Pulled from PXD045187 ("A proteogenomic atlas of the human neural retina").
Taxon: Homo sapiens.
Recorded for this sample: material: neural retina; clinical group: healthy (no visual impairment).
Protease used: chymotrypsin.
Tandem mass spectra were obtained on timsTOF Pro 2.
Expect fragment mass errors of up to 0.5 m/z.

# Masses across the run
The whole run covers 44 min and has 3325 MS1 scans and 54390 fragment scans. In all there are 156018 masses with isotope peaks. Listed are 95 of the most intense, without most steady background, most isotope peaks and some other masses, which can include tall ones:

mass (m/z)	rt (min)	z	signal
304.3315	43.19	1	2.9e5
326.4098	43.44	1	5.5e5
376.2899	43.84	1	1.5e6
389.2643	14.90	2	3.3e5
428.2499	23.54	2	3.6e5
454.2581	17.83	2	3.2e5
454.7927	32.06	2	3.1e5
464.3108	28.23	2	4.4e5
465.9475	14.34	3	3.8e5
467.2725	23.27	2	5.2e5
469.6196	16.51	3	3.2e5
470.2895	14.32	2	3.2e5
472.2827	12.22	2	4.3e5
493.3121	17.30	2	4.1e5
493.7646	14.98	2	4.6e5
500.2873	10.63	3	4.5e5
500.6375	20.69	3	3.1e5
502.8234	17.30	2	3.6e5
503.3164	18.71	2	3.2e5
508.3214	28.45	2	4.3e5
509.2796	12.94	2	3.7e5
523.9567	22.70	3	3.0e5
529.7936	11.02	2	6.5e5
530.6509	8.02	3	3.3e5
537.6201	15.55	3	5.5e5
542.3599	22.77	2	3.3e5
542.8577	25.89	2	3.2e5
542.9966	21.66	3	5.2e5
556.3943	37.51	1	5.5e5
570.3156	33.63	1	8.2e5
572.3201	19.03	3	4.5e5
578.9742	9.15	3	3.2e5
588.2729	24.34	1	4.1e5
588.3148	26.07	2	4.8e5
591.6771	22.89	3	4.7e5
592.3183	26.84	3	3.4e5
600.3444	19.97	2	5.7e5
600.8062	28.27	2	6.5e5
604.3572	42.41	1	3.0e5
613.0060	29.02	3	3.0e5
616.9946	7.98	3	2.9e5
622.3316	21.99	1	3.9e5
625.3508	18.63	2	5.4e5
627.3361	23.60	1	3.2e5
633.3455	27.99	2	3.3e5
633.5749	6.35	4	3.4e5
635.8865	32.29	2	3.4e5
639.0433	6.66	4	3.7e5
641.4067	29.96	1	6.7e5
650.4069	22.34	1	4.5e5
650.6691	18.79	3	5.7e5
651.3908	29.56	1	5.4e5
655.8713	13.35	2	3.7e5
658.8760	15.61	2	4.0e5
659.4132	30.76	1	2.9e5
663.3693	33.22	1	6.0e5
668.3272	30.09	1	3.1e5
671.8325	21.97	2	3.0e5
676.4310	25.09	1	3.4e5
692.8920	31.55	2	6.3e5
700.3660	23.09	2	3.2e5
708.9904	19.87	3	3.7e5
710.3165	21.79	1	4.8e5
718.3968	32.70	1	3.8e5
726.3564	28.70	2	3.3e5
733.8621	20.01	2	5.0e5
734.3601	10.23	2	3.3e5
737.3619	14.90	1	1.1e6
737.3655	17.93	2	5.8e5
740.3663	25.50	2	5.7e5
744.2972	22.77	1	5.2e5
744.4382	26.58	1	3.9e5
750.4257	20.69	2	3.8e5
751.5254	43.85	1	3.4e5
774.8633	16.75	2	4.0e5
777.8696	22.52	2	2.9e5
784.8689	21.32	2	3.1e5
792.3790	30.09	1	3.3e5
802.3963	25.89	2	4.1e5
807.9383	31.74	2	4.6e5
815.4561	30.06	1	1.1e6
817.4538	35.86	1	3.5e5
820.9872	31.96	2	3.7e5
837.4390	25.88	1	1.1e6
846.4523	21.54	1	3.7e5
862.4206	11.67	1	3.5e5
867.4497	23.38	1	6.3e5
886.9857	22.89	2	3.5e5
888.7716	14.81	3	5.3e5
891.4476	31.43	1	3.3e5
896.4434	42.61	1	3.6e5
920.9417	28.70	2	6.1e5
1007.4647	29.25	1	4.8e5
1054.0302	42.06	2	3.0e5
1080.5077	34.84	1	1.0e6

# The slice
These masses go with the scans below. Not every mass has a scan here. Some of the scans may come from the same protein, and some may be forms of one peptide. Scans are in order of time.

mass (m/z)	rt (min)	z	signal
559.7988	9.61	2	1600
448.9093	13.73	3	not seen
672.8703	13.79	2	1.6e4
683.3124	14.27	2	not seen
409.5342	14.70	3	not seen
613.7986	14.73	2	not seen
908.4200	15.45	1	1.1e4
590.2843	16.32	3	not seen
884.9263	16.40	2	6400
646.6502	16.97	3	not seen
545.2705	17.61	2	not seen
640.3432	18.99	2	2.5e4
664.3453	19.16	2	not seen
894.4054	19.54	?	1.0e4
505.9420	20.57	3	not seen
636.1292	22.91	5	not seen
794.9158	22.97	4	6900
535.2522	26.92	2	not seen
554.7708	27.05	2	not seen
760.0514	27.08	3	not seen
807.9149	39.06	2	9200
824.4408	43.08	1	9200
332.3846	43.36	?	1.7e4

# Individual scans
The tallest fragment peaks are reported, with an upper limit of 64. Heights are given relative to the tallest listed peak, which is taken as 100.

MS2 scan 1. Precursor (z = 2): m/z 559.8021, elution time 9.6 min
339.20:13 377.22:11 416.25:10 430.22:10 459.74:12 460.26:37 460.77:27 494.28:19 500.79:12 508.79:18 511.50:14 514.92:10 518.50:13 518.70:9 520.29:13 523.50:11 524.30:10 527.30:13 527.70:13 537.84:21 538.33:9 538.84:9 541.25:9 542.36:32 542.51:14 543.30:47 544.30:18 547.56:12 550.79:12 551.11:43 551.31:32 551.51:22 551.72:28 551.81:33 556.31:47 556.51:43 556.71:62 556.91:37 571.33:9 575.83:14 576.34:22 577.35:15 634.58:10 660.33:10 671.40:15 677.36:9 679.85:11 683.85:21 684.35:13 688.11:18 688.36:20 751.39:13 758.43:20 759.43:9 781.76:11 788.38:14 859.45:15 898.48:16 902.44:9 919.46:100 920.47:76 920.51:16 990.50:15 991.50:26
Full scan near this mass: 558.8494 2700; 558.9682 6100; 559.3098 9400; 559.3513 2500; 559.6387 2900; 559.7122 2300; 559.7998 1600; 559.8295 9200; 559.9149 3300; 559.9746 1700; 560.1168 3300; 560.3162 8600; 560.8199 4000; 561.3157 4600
Putative peptide: KAPAAHPEGQL, very strong
Protein: Nucleobindin-1 (NUCB1, Q02818)
Ions assigned:
- 460.26: y9++
- 543.30: y5
- 544.30: y5 isotope
- 551.11: p-H2O++
- 576.34: b6
- 751.39: y7
- 859.45: b9
- 919.46: y9
- 990.50: y10

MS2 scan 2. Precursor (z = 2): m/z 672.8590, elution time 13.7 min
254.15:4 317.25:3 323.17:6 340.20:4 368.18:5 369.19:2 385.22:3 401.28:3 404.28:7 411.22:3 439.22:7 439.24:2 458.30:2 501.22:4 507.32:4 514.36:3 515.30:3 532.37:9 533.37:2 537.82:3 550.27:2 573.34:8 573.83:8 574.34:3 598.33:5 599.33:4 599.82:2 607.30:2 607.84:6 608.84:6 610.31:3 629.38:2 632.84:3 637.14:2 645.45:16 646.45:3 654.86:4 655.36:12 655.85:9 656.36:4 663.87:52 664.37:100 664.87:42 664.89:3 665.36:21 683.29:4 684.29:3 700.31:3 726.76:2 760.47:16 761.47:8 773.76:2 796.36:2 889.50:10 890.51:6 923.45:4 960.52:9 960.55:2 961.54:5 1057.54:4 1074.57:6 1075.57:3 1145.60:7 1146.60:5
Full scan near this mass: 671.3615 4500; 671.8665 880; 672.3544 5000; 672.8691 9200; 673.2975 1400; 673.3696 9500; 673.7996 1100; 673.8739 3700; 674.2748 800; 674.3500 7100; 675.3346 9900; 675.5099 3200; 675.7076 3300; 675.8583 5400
Putative peptide: QAANAEDIKSGKL, very strong
Protein: Nucleobindin-1 (NUCB1, Q02818)
Ions assigned:
- 254.15: b3-NH3
- 317.25: y3
- 368.18: b4-NH3
- 385.22: b4
- 404.28: y4
- 439.22: b5-NH3
- 514.36: y5-H2O
- 515.30: y5-NH3
- 532.37: y5
- 533.37: y5 isotope
- 537.82: y10++
- 573.34: y11++
- 645.45: y6
- 646.45: y6 isotope
- 663.87: p-H2O++
- 683.29: b7-NH3
- 700.31: b7
- 760.47: y7
- 761.47: y7 isotope
- 796.36: b8-NH3
- 889.50: y8
- 890.51: y8 isotope
- 923.45: b9-H2O
- 960.52: y9
- 1074.57: y10
- 1075.57: y10 isotope
- 1145.60: y11
- 1146.60: y11 isotope

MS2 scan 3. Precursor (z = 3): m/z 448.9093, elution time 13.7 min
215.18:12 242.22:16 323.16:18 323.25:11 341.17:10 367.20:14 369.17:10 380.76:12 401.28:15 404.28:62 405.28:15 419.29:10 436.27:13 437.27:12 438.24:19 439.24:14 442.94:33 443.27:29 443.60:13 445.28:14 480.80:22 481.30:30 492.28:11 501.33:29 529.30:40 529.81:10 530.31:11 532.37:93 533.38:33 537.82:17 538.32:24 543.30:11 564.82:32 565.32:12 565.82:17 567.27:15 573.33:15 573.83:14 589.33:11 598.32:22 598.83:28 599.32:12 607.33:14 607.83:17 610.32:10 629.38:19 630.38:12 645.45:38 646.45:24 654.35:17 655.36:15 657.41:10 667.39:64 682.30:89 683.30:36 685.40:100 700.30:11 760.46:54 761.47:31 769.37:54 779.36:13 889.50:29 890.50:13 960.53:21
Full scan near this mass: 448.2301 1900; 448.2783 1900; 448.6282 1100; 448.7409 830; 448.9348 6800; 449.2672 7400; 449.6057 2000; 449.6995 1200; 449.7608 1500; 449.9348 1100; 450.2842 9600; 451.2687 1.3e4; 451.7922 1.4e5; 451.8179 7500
Same neutral mass as scan 2, in a different charge state and at about the same time. Shared peaks include scan 2's y4, y5, y6, y7, y8, y9, y10++ and y11++.
Putative peptide: QAANAEDIKSGKL, very strong
Protein: Nucleobindin-1 (NUCB1, Q02818)
Ions assigned:
- 242.22: y2-H2O
- 323.16: y6++
- 367.20: b4-H2O
- 380.76: y7++
- 404.28: y4
- 405.28: y4 isotope
- 438.24: b5-H2O
- 442.94: p-H2O+++
- 445.28: y8++
- 480.80: y9++
- 532.37: y5
- 533.38: y5 isotope
- 537.82: y10++
- 543.30: b11++
- 567.27: b6-H2O
- 573.33: y11++
- 598.32: b12-H2O++
- 607.33: b12++
- 645.45: y6
- 682.30: b7-H2O
- 683.30: b7-H2O isotope
- 700.30: b7
- 760.46: y7
- 761.47: y7 isotope
- 889.50: y8
- 890.50: y8 isotope
- 960.53: y9

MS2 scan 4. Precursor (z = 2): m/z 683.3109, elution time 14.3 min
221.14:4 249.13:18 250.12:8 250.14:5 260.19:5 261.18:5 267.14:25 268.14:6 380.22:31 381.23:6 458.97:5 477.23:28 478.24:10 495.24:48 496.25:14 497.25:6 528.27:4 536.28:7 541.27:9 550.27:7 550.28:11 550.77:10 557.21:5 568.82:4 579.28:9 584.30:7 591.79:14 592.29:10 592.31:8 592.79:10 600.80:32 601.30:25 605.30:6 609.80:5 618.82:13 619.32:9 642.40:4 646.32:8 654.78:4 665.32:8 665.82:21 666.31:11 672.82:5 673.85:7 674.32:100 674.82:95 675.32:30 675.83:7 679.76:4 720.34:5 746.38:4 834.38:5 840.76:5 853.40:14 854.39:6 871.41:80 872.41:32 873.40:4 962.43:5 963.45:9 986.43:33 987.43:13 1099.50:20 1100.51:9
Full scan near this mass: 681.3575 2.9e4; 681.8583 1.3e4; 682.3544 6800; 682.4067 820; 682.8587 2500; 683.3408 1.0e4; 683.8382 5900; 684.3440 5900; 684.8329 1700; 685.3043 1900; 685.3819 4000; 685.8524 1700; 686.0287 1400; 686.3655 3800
Putative peptide: EHLDPQNQHTF, very strong
Protein: Nucleobindin-1 (NUCB1, Q02818)
Ions assigned:
- 249.13: b2-H2O or y2-H2O
- 267.14: y2 or b2
- 380.22: b3
- 381.23: b3 isotope
- 477.23: b4-H2O
- 478.24: b4-H2O isotope
- 495.24: b4
- 496.25: b4 isotope
- 541.27: y9-H2O++ or b9-H2O++
- 550.28: y9++ or b9++
- 592.29: b5
- 600.80: b10++
- 618.82: y10++
- 646.32: y5
- 674.32: p-H2O++
- 720.34: b6
- 834.38: b7
- 853.40: y7-H2O
- 871.41: y7
- 872.41: y7 isotope
- 962.43: b8
- 986.43: y8
- 987.43: y8 isotope
- 1099.50: y9 or b9

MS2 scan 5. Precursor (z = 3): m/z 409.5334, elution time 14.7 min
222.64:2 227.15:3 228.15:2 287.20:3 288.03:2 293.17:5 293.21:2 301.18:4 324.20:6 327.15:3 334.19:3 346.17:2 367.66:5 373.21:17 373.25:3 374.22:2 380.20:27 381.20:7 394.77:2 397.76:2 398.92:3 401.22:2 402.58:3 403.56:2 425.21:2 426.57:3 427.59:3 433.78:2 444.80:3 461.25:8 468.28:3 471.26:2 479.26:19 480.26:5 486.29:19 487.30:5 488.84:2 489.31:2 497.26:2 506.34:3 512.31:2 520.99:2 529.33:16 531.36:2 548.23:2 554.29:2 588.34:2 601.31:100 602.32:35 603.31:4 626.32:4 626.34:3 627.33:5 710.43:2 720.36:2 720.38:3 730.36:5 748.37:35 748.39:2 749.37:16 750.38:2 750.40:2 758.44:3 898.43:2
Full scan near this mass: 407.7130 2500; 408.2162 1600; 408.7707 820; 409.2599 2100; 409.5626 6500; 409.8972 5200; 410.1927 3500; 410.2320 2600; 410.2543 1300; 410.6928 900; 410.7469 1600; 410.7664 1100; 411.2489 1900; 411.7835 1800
Putative peptide: SRELDFVSHH, very strong
Protein: Nucleobindin-1 (NUCB1, Q02818)
Ions assigned:
- 227.15: b2-NH3
- 293.17: y2
- 301.18: b5++
- 373.21: b3
- 380.20: y3
- 381.20: y3 isotope
- 461.25: y4-H2O
- 479.26: y4
- 480.26: y4 isotope
- 486.29: b4
- 487.30: b4 isotope
- 601.31: b5
- 602.32: b5 isotope
- 626.32: y5
- 748.37: b6

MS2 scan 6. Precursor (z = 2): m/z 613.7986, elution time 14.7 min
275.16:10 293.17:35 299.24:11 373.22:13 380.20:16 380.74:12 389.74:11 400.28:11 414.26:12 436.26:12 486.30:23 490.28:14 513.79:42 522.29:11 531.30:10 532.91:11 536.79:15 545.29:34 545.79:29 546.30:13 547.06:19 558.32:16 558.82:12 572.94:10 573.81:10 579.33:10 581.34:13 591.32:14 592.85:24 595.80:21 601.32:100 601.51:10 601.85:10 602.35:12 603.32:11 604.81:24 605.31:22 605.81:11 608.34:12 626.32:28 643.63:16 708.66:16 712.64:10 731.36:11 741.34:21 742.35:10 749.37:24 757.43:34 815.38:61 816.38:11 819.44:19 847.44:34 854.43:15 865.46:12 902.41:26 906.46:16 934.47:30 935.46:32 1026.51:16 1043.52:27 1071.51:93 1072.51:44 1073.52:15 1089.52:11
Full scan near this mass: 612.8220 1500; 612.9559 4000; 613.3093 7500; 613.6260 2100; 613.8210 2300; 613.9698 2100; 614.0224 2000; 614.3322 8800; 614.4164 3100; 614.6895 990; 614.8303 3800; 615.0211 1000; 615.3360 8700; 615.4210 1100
Same neutral mass as scan 5, at another charge and at about the same time. The peaks in common include scan 5's b3, b4, b5, y2, y3 and y5.
Putative peptide: SRELDFVSHH, very strong
Protein: Nucleobindin-1 (NUCB1, Q02818)
Ions assigned:
- 275.16: y2-H2O
- 293.17: y2
- 373.22: b3
- 380.20: y3
- 486.30: b4
- 601.32: b5
- 604.81: p-H2O++
- 608.34: y5-H2O
- 626.32: y5
- 731.36: b6-NH3
- 741.34: y6
- 742.35: y6 isotope
- 847.44: b7
- 854.43: y7
- 934.47: b8
- 1071.51: b9
- 1072.51: b9 isotope

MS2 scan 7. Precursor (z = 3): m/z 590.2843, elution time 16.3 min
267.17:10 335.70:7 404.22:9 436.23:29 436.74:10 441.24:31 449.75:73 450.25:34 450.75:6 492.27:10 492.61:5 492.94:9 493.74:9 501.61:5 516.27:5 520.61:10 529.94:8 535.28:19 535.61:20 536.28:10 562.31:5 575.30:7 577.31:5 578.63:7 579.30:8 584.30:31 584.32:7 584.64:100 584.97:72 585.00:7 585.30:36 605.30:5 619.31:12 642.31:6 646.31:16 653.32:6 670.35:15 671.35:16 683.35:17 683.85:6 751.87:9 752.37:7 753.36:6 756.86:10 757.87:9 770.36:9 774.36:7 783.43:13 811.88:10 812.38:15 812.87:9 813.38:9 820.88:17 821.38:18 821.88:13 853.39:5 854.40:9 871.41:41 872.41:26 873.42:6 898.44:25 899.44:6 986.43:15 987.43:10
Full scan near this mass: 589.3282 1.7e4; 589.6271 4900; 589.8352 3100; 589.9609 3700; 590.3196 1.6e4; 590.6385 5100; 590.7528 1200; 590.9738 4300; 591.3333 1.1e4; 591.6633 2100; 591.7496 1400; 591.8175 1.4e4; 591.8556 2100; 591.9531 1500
Relative to scan 4, the neutral mass is about 403.22 Da heavier. Shared peaks include that scan's y5, y7 and y8. Moved by the same mass, divided by the ion's charge: that scan's b3 to 783.43 (b6 here), b4 to 898.44 (b7 here), y10++ to 820.88 (y13++ here).
Putative peptide: KQFEHLDPQNQHTF, very strong
Protein: Nucleobindin-1 (NUCB1, Q02818)
Ions assigned:
- 267.17: y2
- 335.70: b5++
- 404.22: y3 or b3
- 436.23: y7++
- 449.75: b7++
- 493.74: y8++
- 516.27: b4-NH3
- 562.31: b9++
- 584.64: p-H2O+++
- 642.31: a5
- 646.31: y5
- 653.32: b5-NH3
- 670.35: b5
- 683.35: y11++ or b11++
- 751.87: b12++
- 756.86: y12++
- 774.36: y6
- 783.43: b6
- 811.88: y13-H2O++
- 820.88: y13++
- 853.39: y7-H2O
- 854.40: y7-NH3
- 871.41: y7
- 872.41: y7 isotope
- 898.44: b7
- 899.44: b7 isotope
- 986.43: y8
- 987.43: y8 isotope

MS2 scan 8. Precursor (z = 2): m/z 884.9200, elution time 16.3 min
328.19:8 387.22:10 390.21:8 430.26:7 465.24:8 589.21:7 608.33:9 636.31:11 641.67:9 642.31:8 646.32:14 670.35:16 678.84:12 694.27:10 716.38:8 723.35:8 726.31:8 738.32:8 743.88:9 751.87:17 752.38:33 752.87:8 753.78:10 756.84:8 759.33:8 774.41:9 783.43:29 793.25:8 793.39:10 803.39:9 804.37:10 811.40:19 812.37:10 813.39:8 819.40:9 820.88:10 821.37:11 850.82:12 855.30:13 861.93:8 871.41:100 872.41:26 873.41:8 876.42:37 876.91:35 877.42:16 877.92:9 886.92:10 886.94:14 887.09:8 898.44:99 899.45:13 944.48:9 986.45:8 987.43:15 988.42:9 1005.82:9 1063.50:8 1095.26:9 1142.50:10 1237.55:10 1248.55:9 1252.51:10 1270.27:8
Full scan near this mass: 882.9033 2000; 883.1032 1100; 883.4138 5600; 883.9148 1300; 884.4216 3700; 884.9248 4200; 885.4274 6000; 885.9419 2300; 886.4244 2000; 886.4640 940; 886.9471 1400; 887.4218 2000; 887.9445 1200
Same neutral mass as scan 7, at another charge and at about the same time. The peaks in common include that scan's b6, b7, y5, y6, y7, y8, y12++ and y13++.
Putative peptide: KQFEHLDPQNQHTF, very strong
Protein: Nucleobindin-1 (NUCB1, Q02818)
Ions assigned:
- 387.22: b3-NH3
- 642.31: a5
- 646.32: y5
- 670.35: b5
- 756.84: y12++
- 774.41: y6
- 783.43: b6
- 820.88: y13++
- 871.41: y7
- 872.41: y7 isotope
- 898.44: b7
- 899.45: b7 isotope
- 986.45: y8
- 1237.55: b10

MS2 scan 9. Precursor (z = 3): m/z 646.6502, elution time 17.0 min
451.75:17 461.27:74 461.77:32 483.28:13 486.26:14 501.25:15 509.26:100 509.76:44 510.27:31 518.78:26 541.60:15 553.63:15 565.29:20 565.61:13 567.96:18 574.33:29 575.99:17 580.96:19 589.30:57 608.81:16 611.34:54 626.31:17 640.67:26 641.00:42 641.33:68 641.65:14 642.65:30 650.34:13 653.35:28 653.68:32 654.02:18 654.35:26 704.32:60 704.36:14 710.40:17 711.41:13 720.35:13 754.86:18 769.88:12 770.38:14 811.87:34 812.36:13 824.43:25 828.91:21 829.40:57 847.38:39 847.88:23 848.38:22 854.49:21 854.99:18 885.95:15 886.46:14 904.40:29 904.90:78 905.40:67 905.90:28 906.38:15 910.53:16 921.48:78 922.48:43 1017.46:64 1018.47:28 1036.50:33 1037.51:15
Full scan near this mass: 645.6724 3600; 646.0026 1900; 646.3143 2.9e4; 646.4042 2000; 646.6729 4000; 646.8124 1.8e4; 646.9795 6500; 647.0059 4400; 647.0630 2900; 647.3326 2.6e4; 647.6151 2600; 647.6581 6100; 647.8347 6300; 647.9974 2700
Putative peptide: KAKMDAEQDPNVQVDHL, very strong
Protein: Nucleobindin-1 (NUCB1, Q02818)
Ions assigned:
- 451.75: b8++
- 461.27: y8++
- 483.28: y4
- 509.26: b9++
- 518.78: y9++
- 574.33: b5
- 611.34: y5
- 641.00: p-H2O+++
- 710.40: y6
- 824.43: y7
- 904.40: b16++ or y8-NH3
- 905.40: y16++
- 921.48: y8
- 922.48: y8 isotope
- 1017.46: b9
- 1018.47: b9 isotope
- 1036.50: y9
- 1037.51: y9 isotope

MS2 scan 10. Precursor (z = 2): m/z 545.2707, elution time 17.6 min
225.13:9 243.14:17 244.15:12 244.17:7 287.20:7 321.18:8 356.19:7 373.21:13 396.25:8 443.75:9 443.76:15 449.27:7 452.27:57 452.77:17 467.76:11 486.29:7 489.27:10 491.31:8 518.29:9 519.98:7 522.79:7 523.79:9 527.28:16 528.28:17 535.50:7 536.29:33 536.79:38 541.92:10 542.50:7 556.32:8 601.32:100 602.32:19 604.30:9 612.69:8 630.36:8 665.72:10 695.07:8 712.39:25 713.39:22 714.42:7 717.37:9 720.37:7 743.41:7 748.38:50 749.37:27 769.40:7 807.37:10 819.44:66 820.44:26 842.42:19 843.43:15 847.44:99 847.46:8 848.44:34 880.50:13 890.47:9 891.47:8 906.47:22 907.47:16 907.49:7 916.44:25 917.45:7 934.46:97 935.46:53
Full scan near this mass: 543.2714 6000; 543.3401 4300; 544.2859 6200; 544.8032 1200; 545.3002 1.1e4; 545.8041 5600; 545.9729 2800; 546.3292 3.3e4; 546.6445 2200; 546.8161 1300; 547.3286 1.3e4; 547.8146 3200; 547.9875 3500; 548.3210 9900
Against scan 5, this peptide measures about 137.05 Da lighter. Recurring here: that scan's b3, b4, b5 and b6. Moved by the same mass: scan 5's y3 to 243.14 (y2 here), y5 to 489.27 (y4 here).
Putative peptide: SRELDFVSH, very strong
Protein: Nucleobindin-1 (NUCB1, Q02818)
Ions assigned:
- 225.13: y2-H2O
- 243.14: y2
- 244.15: b2
- 356.19: b3-NH3
- 373.21: b3
- 467.76: b8++
- 486.29: b4
- 489.27: y4
- 536.29: p-H2O++
- 601.32: b5
- 602.32: b5 isotope
- 604.30: y5
- 717.37: y6
- 720.37: a6
- 748.38: b6
- 749.37: b6 isotope
- 847.44: b7
- 906.47: a8
- 916.44: b8-H2O
- 934.46: b8
- 935.46: b8 isotope

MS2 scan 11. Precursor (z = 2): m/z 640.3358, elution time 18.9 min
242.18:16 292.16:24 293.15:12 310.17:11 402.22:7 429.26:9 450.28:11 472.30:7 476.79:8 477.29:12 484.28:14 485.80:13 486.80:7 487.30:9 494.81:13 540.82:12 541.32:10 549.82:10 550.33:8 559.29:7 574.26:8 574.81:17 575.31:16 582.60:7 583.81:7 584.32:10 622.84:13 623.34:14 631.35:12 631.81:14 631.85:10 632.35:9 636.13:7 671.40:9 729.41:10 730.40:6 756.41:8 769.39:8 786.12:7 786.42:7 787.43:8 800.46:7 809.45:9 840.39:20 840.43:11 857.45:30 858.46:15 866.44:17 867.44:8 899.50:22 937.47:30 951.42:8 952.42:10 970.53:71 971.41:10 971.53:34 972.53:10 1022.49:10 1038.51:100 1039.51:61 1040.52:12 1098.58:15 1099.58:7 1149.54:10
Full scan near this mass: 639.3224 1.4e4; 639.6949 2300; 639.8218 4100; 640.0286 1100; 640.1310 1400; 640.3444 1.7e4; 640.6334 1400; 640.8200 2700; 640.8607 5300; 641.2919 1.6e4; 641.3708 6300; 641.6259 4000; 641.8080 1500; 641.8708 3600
Putative peptide: IQTATRDLAQY, very strong
Protein: Nucleobindin-1 (NUCB1, Q02818)
Ions assigned:
- 242.18: b2
- 292.16: y2-H2O
- 310.17: y2
- 487.30: a5
- 583.81: y10++
- 631.35: p-H2O++
- 671.40: b6
- 769.39: b7-NH3
- 786.42: b7
- 866.44: y7
- 867.44: y7 isotope
- 899.50: b8
- 937.47: y8
- 952.42: b9-H2O
- 970.53: b9
- 971.41: b9 isotope
- 1038.51: y9
- 1039.51: y9 isotope
- 1098.58: b10
- 1099.58: b10 isotope
- 1149.54: y10-NH3

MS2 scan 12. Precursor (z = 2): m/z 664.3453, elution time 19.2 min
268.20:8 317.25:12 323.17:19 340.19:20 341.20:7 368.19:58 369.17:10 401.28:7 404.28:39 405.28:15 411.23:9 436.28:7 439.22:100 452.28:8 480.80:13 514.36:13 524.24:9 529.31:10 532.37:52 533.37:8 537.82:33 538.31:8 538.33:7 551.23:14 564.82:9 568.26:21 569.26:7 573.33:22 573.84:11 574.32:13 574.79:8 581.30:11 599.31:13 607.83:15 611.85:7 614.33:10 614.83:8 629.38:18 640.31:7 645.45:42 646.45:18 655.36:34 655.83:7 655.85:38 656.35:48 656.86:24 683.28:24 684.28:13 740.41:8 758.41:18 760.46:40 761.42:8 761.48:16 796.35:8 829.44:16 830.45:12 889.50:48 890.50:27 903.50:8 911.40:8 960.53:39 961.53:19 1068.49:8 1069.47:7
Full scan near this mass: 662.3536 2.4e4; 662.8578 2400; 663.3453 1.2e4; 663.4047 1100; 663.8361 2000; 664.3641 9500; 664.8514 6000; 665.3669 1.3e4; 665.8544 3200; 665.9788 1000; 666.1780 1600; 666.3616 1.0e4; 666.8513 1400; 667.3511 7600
Compared with scan 2, the neutral mass is about 17.03 Da lighter. Recurring here: that scan's y4, y5, y6, y7, y8, y9, y10++ and y11++. Moved by the same mass: scan 2's b4 to 368.19, b7 to 683.28.
Putative peptide: (pyro)-QAANAEDIKSGKL, very strong
Protein: Nucleobindin-1 (NUCB1, Q02818)
Ions assigned:
- 317.25: y3
- 340.19: a4
- 368.19: b4
- 369.17: b4 isotope
- 404.28: y4
- 411.23: a5
- 436.28: y8-H2O++
- 439.22: b5
- 480.80: y9++
- 514.36: y5-H2O
- 532.37: y5
- 533.37: y5 isotope
- 537.82: y10++
- 551.23: b6-NH3
- 568.26: b6
- 569.26: b6 isotope
- 573.33: y11++
- 645.45: y6
- 646.45: y6 isotope
- 655.36: p-H2O++
- 683.28: b7
- 684.28: b7 isotope
- 760.46: y7
- 761.42: y7 isotope
- 796.35: b8
- 889.50: y8
- 890.50: y8 isotope
- 960.53: y9
- 961.53: y9 isotope
- 1068.49: b11

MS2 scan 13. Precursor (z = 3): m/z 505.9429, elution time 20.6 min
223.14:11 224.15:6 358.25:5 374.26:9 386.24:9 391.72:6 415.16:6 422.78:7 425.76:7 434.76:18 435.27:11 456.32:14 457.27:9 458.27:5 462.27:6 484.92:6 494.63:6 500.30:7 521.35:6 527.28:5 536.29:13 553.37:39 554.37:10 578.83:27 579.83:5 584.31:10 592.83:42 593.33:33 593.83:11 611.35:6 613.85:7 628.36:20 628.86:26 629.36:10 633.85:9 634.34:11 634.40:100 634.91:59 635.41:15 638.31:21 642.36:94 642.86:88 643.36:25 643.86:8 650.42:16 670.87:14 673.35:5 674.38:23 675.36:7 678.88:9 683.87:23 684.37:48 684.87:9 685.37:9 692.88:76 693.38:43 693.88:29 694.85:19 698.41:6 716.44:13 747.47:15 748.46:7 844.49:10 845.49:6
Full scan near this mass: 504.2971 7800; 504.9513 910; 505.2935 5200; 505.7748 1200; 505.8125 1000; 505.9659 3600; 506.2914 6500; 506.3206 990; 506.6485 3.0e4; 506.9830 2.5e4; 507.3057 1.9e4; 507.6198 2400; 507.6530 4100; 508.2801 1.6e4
Putative peptide: KNVDTNQDRLVTL, very strong
Protein: Nucleobindin-1 (NUCB1, Q02818)
Ions assigned:
- 391.72: b7-H2O++
- 422.78: y7++
- 527.28: b9-H2O++
- 536.29: b9++
- 592.83: b10++
- 642.36: b11++
- 683.87: b12-H2O++
- 692.88: b12++
- 698.41: y6-H2O
- 716.44: y6
- 844.49: y7
- 845.49: y7 isotope

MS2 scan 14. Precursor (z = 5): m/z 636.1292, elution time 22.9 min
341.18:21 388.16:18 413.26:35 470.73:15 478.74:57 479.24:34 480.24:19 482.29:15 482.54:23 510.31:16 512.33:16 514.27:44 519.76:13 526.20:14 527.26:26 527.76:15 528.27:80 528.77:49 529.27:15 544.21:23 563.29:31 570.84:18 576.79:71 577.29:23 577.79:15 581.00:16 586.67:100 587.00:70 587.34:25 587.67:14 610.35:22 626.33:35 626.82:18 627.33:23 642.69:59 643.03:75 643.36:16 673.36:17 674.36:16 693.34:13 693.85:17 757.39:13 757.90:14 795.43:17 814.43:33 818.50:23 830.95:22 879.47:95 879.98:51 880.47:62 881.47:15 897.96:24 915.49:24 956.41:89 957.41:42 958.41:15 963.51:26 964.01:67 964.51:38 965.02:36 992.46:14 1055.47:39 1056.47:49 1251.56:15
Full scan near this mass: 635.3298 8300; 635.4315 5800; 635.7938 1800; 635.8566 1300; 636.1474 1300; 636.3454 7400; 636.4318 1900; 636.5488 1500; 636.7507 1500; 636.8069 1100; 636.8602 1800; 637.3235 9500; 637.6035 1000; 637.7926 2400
Putative peptide: KFHPDTDDVPVPAPAGDQKEVDTSEKKLL, strong
Protein: Nucleobindin-1 (NUCB1, Q02818)
Ions assigned:
- 413.26: b3
- 478.74: b8++
- 482.29: a4
- 510.31: b4
- 528.27: b9++
- 576.79: b10++
- 586.67: y16+++
- 626.33: b11++
- 643.03: y18+++
- 795.43: y14++
- 818.50: y7
- 830.95: y15++
- 879.47: y16++
- 956.41: b8
- 957.41: b8 isotope
- 964.01: y18++
- 1055.47: b9
- 1251.56: b11

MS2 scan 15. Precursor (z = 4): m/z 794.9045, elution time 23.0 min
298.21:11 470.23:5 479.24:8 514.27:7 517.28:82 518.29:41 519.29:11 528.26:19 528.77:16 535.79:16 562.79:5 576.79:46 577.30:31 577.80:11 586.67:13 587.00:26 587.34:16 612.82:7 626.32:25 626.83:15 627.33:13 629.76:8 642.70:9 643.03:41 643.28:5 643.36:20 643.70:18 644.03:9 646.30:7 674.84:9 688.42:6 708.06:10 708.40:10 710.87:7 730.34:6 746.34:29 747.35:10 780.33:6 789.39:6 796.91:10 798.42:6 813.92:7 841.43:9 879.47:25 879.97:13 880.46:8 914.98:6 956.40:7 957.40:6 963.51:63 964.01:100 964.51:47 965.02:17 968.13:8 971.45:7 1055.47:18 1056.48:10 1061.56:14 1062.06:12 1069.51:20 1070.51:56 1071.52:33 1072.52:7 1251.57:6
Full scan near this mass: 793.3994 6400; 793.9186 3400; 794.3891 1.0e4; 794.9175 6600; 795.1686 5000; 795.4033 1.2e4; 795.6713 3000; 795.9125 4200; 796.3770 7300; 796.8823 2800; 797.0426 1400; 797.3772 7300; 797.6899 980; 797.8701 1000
Same neutral mass as scan 14, at another charge and at about the same time. Recurring here: scan 14's b9++, b10++, b11, b11++, y16++, y16+++, y18++ and y18+++.
Putative peptide: KFHPDTDDVPVPAPAGDQKEVDTSEKKLL, strong
Protein: Nucleobindin-1 (NUCB1, Q02818)
Ions assigned:
- 517.28: y9++
- 528.26: b9++
- 576.79: b10++
- 587.00: y16+++
- 626.32: b11++
- 643.03: y18+++
- 674.84: b12++
- 708.40: b6-H2O or y20+++
- 813.92: b16-H2O++
- 841.43: b7
- 879.47: y16++
- 914.98: y17++
- 956.40: b8
- 964.01: y18++
- 968.13: y27+++
- 1055.47: b9
- 1056.48: b9 isotope
- 1061.56: y20++
- 1251.57: b11

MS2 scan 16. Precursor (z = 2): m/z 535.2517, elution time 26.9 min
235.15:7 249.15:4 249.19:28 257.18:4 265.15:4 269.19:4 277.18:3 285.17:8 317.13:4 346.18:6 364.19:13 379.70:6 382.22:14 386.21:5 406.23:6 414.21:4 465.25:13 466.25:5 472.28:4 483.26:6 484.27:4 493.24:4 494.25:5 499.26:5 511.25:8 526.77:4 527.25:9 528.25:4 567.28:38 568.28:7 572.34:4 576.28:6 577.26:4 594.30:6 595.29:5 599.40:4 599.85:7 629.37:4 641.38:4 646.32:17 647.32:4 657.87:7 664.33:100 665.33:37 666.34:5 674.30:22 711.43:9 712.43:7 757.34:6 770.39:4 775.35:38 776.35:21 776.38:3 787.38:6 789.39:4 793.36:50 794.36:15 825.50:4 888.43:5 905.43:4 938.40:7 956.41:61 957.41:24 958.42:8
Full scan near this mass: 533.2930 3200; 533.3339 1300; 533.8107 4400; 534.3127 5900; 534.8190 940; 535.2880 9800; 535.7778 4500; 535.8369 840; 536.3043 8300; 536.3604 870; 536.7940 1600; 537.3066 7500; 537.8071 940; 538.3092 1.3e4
Putative peptide: IYEPHFTY, very strong
Protein: Dematin (DMTN, Q08495)
Ions assigned:
- 249.19: a2
- 265.15: y2-H2O
- 277.18: b2
- 406.23: b3
- 567.28: y4
- 568.28: y4 isotope
- 646.32: y5-H2O
- 647.32: y5-H2O isotope
- 664.33: y5
- 665.33: y5 isotope
- 787.38: b6
- 793.36: y6
- 794.36: y6 isotope
- 888.43: b7
- 938.40: y7-H2O
- 956.41: y7
- 957.41: y7 isotope

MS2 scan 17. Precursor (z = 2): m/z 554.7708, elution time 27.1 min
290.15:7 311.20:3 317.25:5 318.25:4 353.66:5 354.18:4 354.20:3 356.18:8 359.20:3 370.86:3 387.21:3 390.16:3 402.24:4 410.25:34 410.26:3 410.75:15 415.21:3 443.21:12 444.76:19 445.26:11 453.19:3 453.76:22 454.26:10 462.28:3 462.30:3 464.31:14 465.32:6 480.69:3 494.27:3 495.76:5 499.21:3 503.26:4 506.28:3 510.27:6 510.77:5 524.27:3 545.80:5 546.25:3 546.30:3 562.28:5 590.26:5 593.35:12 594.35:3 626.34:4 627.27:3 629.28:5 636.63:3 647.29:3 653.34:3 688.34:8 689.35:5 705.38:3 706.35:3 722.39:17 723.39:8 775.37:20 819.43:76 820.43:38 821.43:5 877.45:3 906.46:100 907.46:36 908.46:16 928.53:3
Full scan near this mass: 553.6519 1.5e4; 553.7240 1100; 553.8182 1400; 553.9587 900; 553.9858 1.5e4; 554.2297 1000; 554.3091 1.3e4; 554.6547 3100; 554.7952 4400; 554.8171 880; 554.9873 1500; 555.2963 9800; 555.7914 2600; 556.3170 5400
Putative peptide: AMSPEEFGKL, very strong
Protein: Dematin (DMTN, Q08495)
Ions assigned:
- 290.15: b3
- 317.25: y3
- 359.20: a4
- 387.21: b4
- 410.25: y7++
- 444.76: y8-H2O++
- 453.76: y8++
- 464.31: y4
- 465.32: y4 isotope
- 593.35: y5
- 594.35: y5 isotope
- 705.38: y6-NH3
- 722.39: y6
- 723.39: y6 isotope
- 819.43: y7
- 820.43: y7 isotope
- 906.46: y8
- 907.46: y8 isotope

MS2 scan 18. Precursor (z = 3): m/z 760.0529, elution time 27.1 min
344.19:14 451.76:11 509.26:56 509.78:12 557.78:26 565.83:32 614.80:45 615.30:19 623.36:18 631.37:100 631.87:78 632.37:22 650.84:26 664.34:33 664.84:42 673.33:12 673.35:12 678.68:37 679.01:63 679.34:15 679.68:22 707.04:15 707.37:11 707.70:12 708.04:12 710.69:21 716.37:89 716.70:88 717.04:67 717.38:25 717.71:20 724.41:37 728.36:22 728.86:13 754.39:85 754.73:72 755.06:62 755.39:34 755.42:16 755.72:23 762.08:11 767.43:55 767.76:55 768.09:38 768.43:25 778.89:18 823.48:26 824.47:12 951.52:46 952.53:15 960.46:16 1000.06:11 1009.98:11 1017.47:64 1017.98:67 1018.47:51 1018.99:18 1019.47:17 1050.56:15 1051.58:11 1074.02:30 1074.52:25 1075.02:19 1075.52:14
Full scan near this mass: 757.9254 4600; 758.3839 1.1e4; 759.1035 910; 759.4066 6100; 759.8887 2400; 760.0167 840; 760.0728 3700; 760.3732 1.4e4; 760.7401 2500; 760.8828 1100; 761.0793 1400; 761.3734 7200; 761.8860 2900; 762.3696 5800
Against scan 9, this peptide measures about 340.21 Da heavier. The peaks in common include that scan's b8++ and b9++. Moved by the same mass, divided by the ion's charge: that scan's y4 to 823.48 (y7 here), y5 to 951.52 (y8 here), y6 to 1050.56 (y9 here), y8++ to 631.37 (y11++ here).
Putative peptide: KAKMDAEQDPNVQVDHLNLL, very strong
Protein: Nucleobindin-1 (NUCB1, Q02818)
Ions assigned:
- 451.76: b8++
- 509.26: b9++
- 557.78: b10++
- 614.80: b11++
- 631.37: y11++
- 664.34: b12++
- 679.01: b18+++
- 707.37: y6-NH3
- 716.70: b19+++
- 724.41: y6
- 728.36: b13++
- 754.39: p-H2O+++
- 823.48: y7
- 824.47: y7 isotope
- 951.52: y8
- 952.53: y8 isotope
- 960.46: b17++
- 1017.98: b18++
- 1050.56: y9
- 1051.58: y9 isotope
- 1074.02: b19++

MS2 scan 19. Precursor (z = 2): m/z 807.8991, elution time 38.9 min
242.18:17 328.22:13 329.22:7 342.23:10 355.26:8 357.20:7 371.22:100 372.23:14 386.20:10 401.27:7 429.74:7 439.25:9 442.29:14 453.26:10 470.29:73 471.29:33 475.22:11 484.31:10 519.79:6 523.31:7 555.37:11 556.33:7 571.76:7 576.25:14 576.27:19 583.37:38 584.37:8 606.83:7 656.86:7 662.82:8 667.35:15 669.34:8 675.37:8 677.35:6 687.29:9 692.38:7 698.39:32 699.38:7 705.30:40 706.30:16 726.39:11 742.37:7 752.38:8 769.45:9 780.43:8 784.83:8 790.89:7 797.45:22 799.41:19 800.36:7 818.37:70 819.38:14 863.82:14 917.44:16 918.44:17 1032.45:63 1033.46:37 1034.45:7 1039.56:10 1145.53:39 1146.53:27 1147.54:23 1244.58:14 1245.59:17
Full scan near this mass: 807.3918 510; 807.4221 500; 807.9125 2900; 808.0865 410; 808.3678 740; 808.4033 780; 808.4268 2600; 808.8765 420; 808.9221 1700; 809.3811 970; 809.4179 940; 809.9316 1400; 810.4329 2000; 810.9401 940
Putative peptide: LQEVIDVLETDGHF, very strong
Protein: Nucleobindin-1 (NUCB1, Q02818)
Ions assigned:
- 242.18: b2
- 342.23: y3-H2O
- 371.22: b3
- 372.23: b3 isotope
- 442.29: a4
- 453.26: b4-NH3
- 470.29: b4
- 475.22: y4
- 555.37: a5
- 576.27: y5
- 583.37: b5
- 584.37: b5 isotope
- 687.29: y6-H2O or y12++
- 698.39: b6
- 699.38: b6 isotope
- 705.30: y6
- 706.30: y6 isotope
- 742.37: y13-H2O++
- 769.45: a7
- 780.43: b7-NH3
- 797.45: b7
- 818.37: y7
- 819.38: y7 isotope
- 917.44: y8
- 1032.45: y9
- 1033.46: y9 isotope
- 1039.56: b9
- 1145.53: y10
- 1146.53: y10 isotope
- 1244.58: y11

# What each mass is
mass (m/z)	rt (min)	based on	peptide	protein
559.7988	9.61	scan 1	KAPAAHPEGQL	NUCB1
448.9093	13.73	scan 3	QAANAEDIKSGKL	NUCB1
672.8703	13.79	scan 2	QAANAEDIKSGKL	NUCB1
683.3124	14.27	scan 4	EHLDPQNQHTF	NUCB1
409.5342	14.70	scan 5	SRELDFVSHH	NUCB1
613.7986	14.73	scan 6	SRELDFVSHH	NUCB1
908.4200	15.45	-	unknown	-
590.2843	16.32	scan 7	KQFEHLDPQNQHTF	NUCB1
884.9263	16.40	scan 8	KQFEHLDPQNQHTF	NUCB1
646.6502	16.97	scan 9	KAKMDAEQDPNVQVDHL	NUCB1
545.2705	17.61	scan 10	SRELDFVSH	NUCB1
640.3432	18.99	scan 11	IQTATRDLAQY	NUCB1
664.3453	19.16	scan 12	(pyro)-QAANAEDIKSGKL	NUCB1
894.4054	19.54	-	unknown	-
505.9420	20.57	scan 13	KNVDTNQDRLVTL	NUCB1
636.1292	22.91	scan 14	KFHPDTDDVPVPAPAGDQKEVDTSEKKLL	NUCB1
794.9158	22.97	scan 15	KFHPDTDDVPVPAPAGDQKEVDTSEKKLL	NUCB1
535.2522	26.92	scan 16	IYEPHFTY	DMTN
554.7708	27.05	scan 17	AMSPEEFGKL	DMTN
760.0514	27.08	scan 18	KAKMDAEQDPNVQVDHLNLL	NUCB1
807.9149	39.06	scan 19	LQEVIDVLETDGHF	NUCB1
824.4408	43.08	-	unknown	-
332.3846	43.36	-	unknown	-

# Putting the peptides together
- Scans 1, 2, 3, 4, 5, 6, 7, 8, 9, 10, 11, 12, 13, 14, 15, 18 and 19: 12 peptides of Nucleobindin-1 (NUCB1, Q02818). These scans cover residues 55-68, 73-95, 116-149, 158-168, 302-314 and 410-449 of its 461 residues.
- Scans 16 and 17: 2 peptides of Dematin (DMTN, Q08495). These scans cover residues 63-70 and 381-390 of its 405 residues.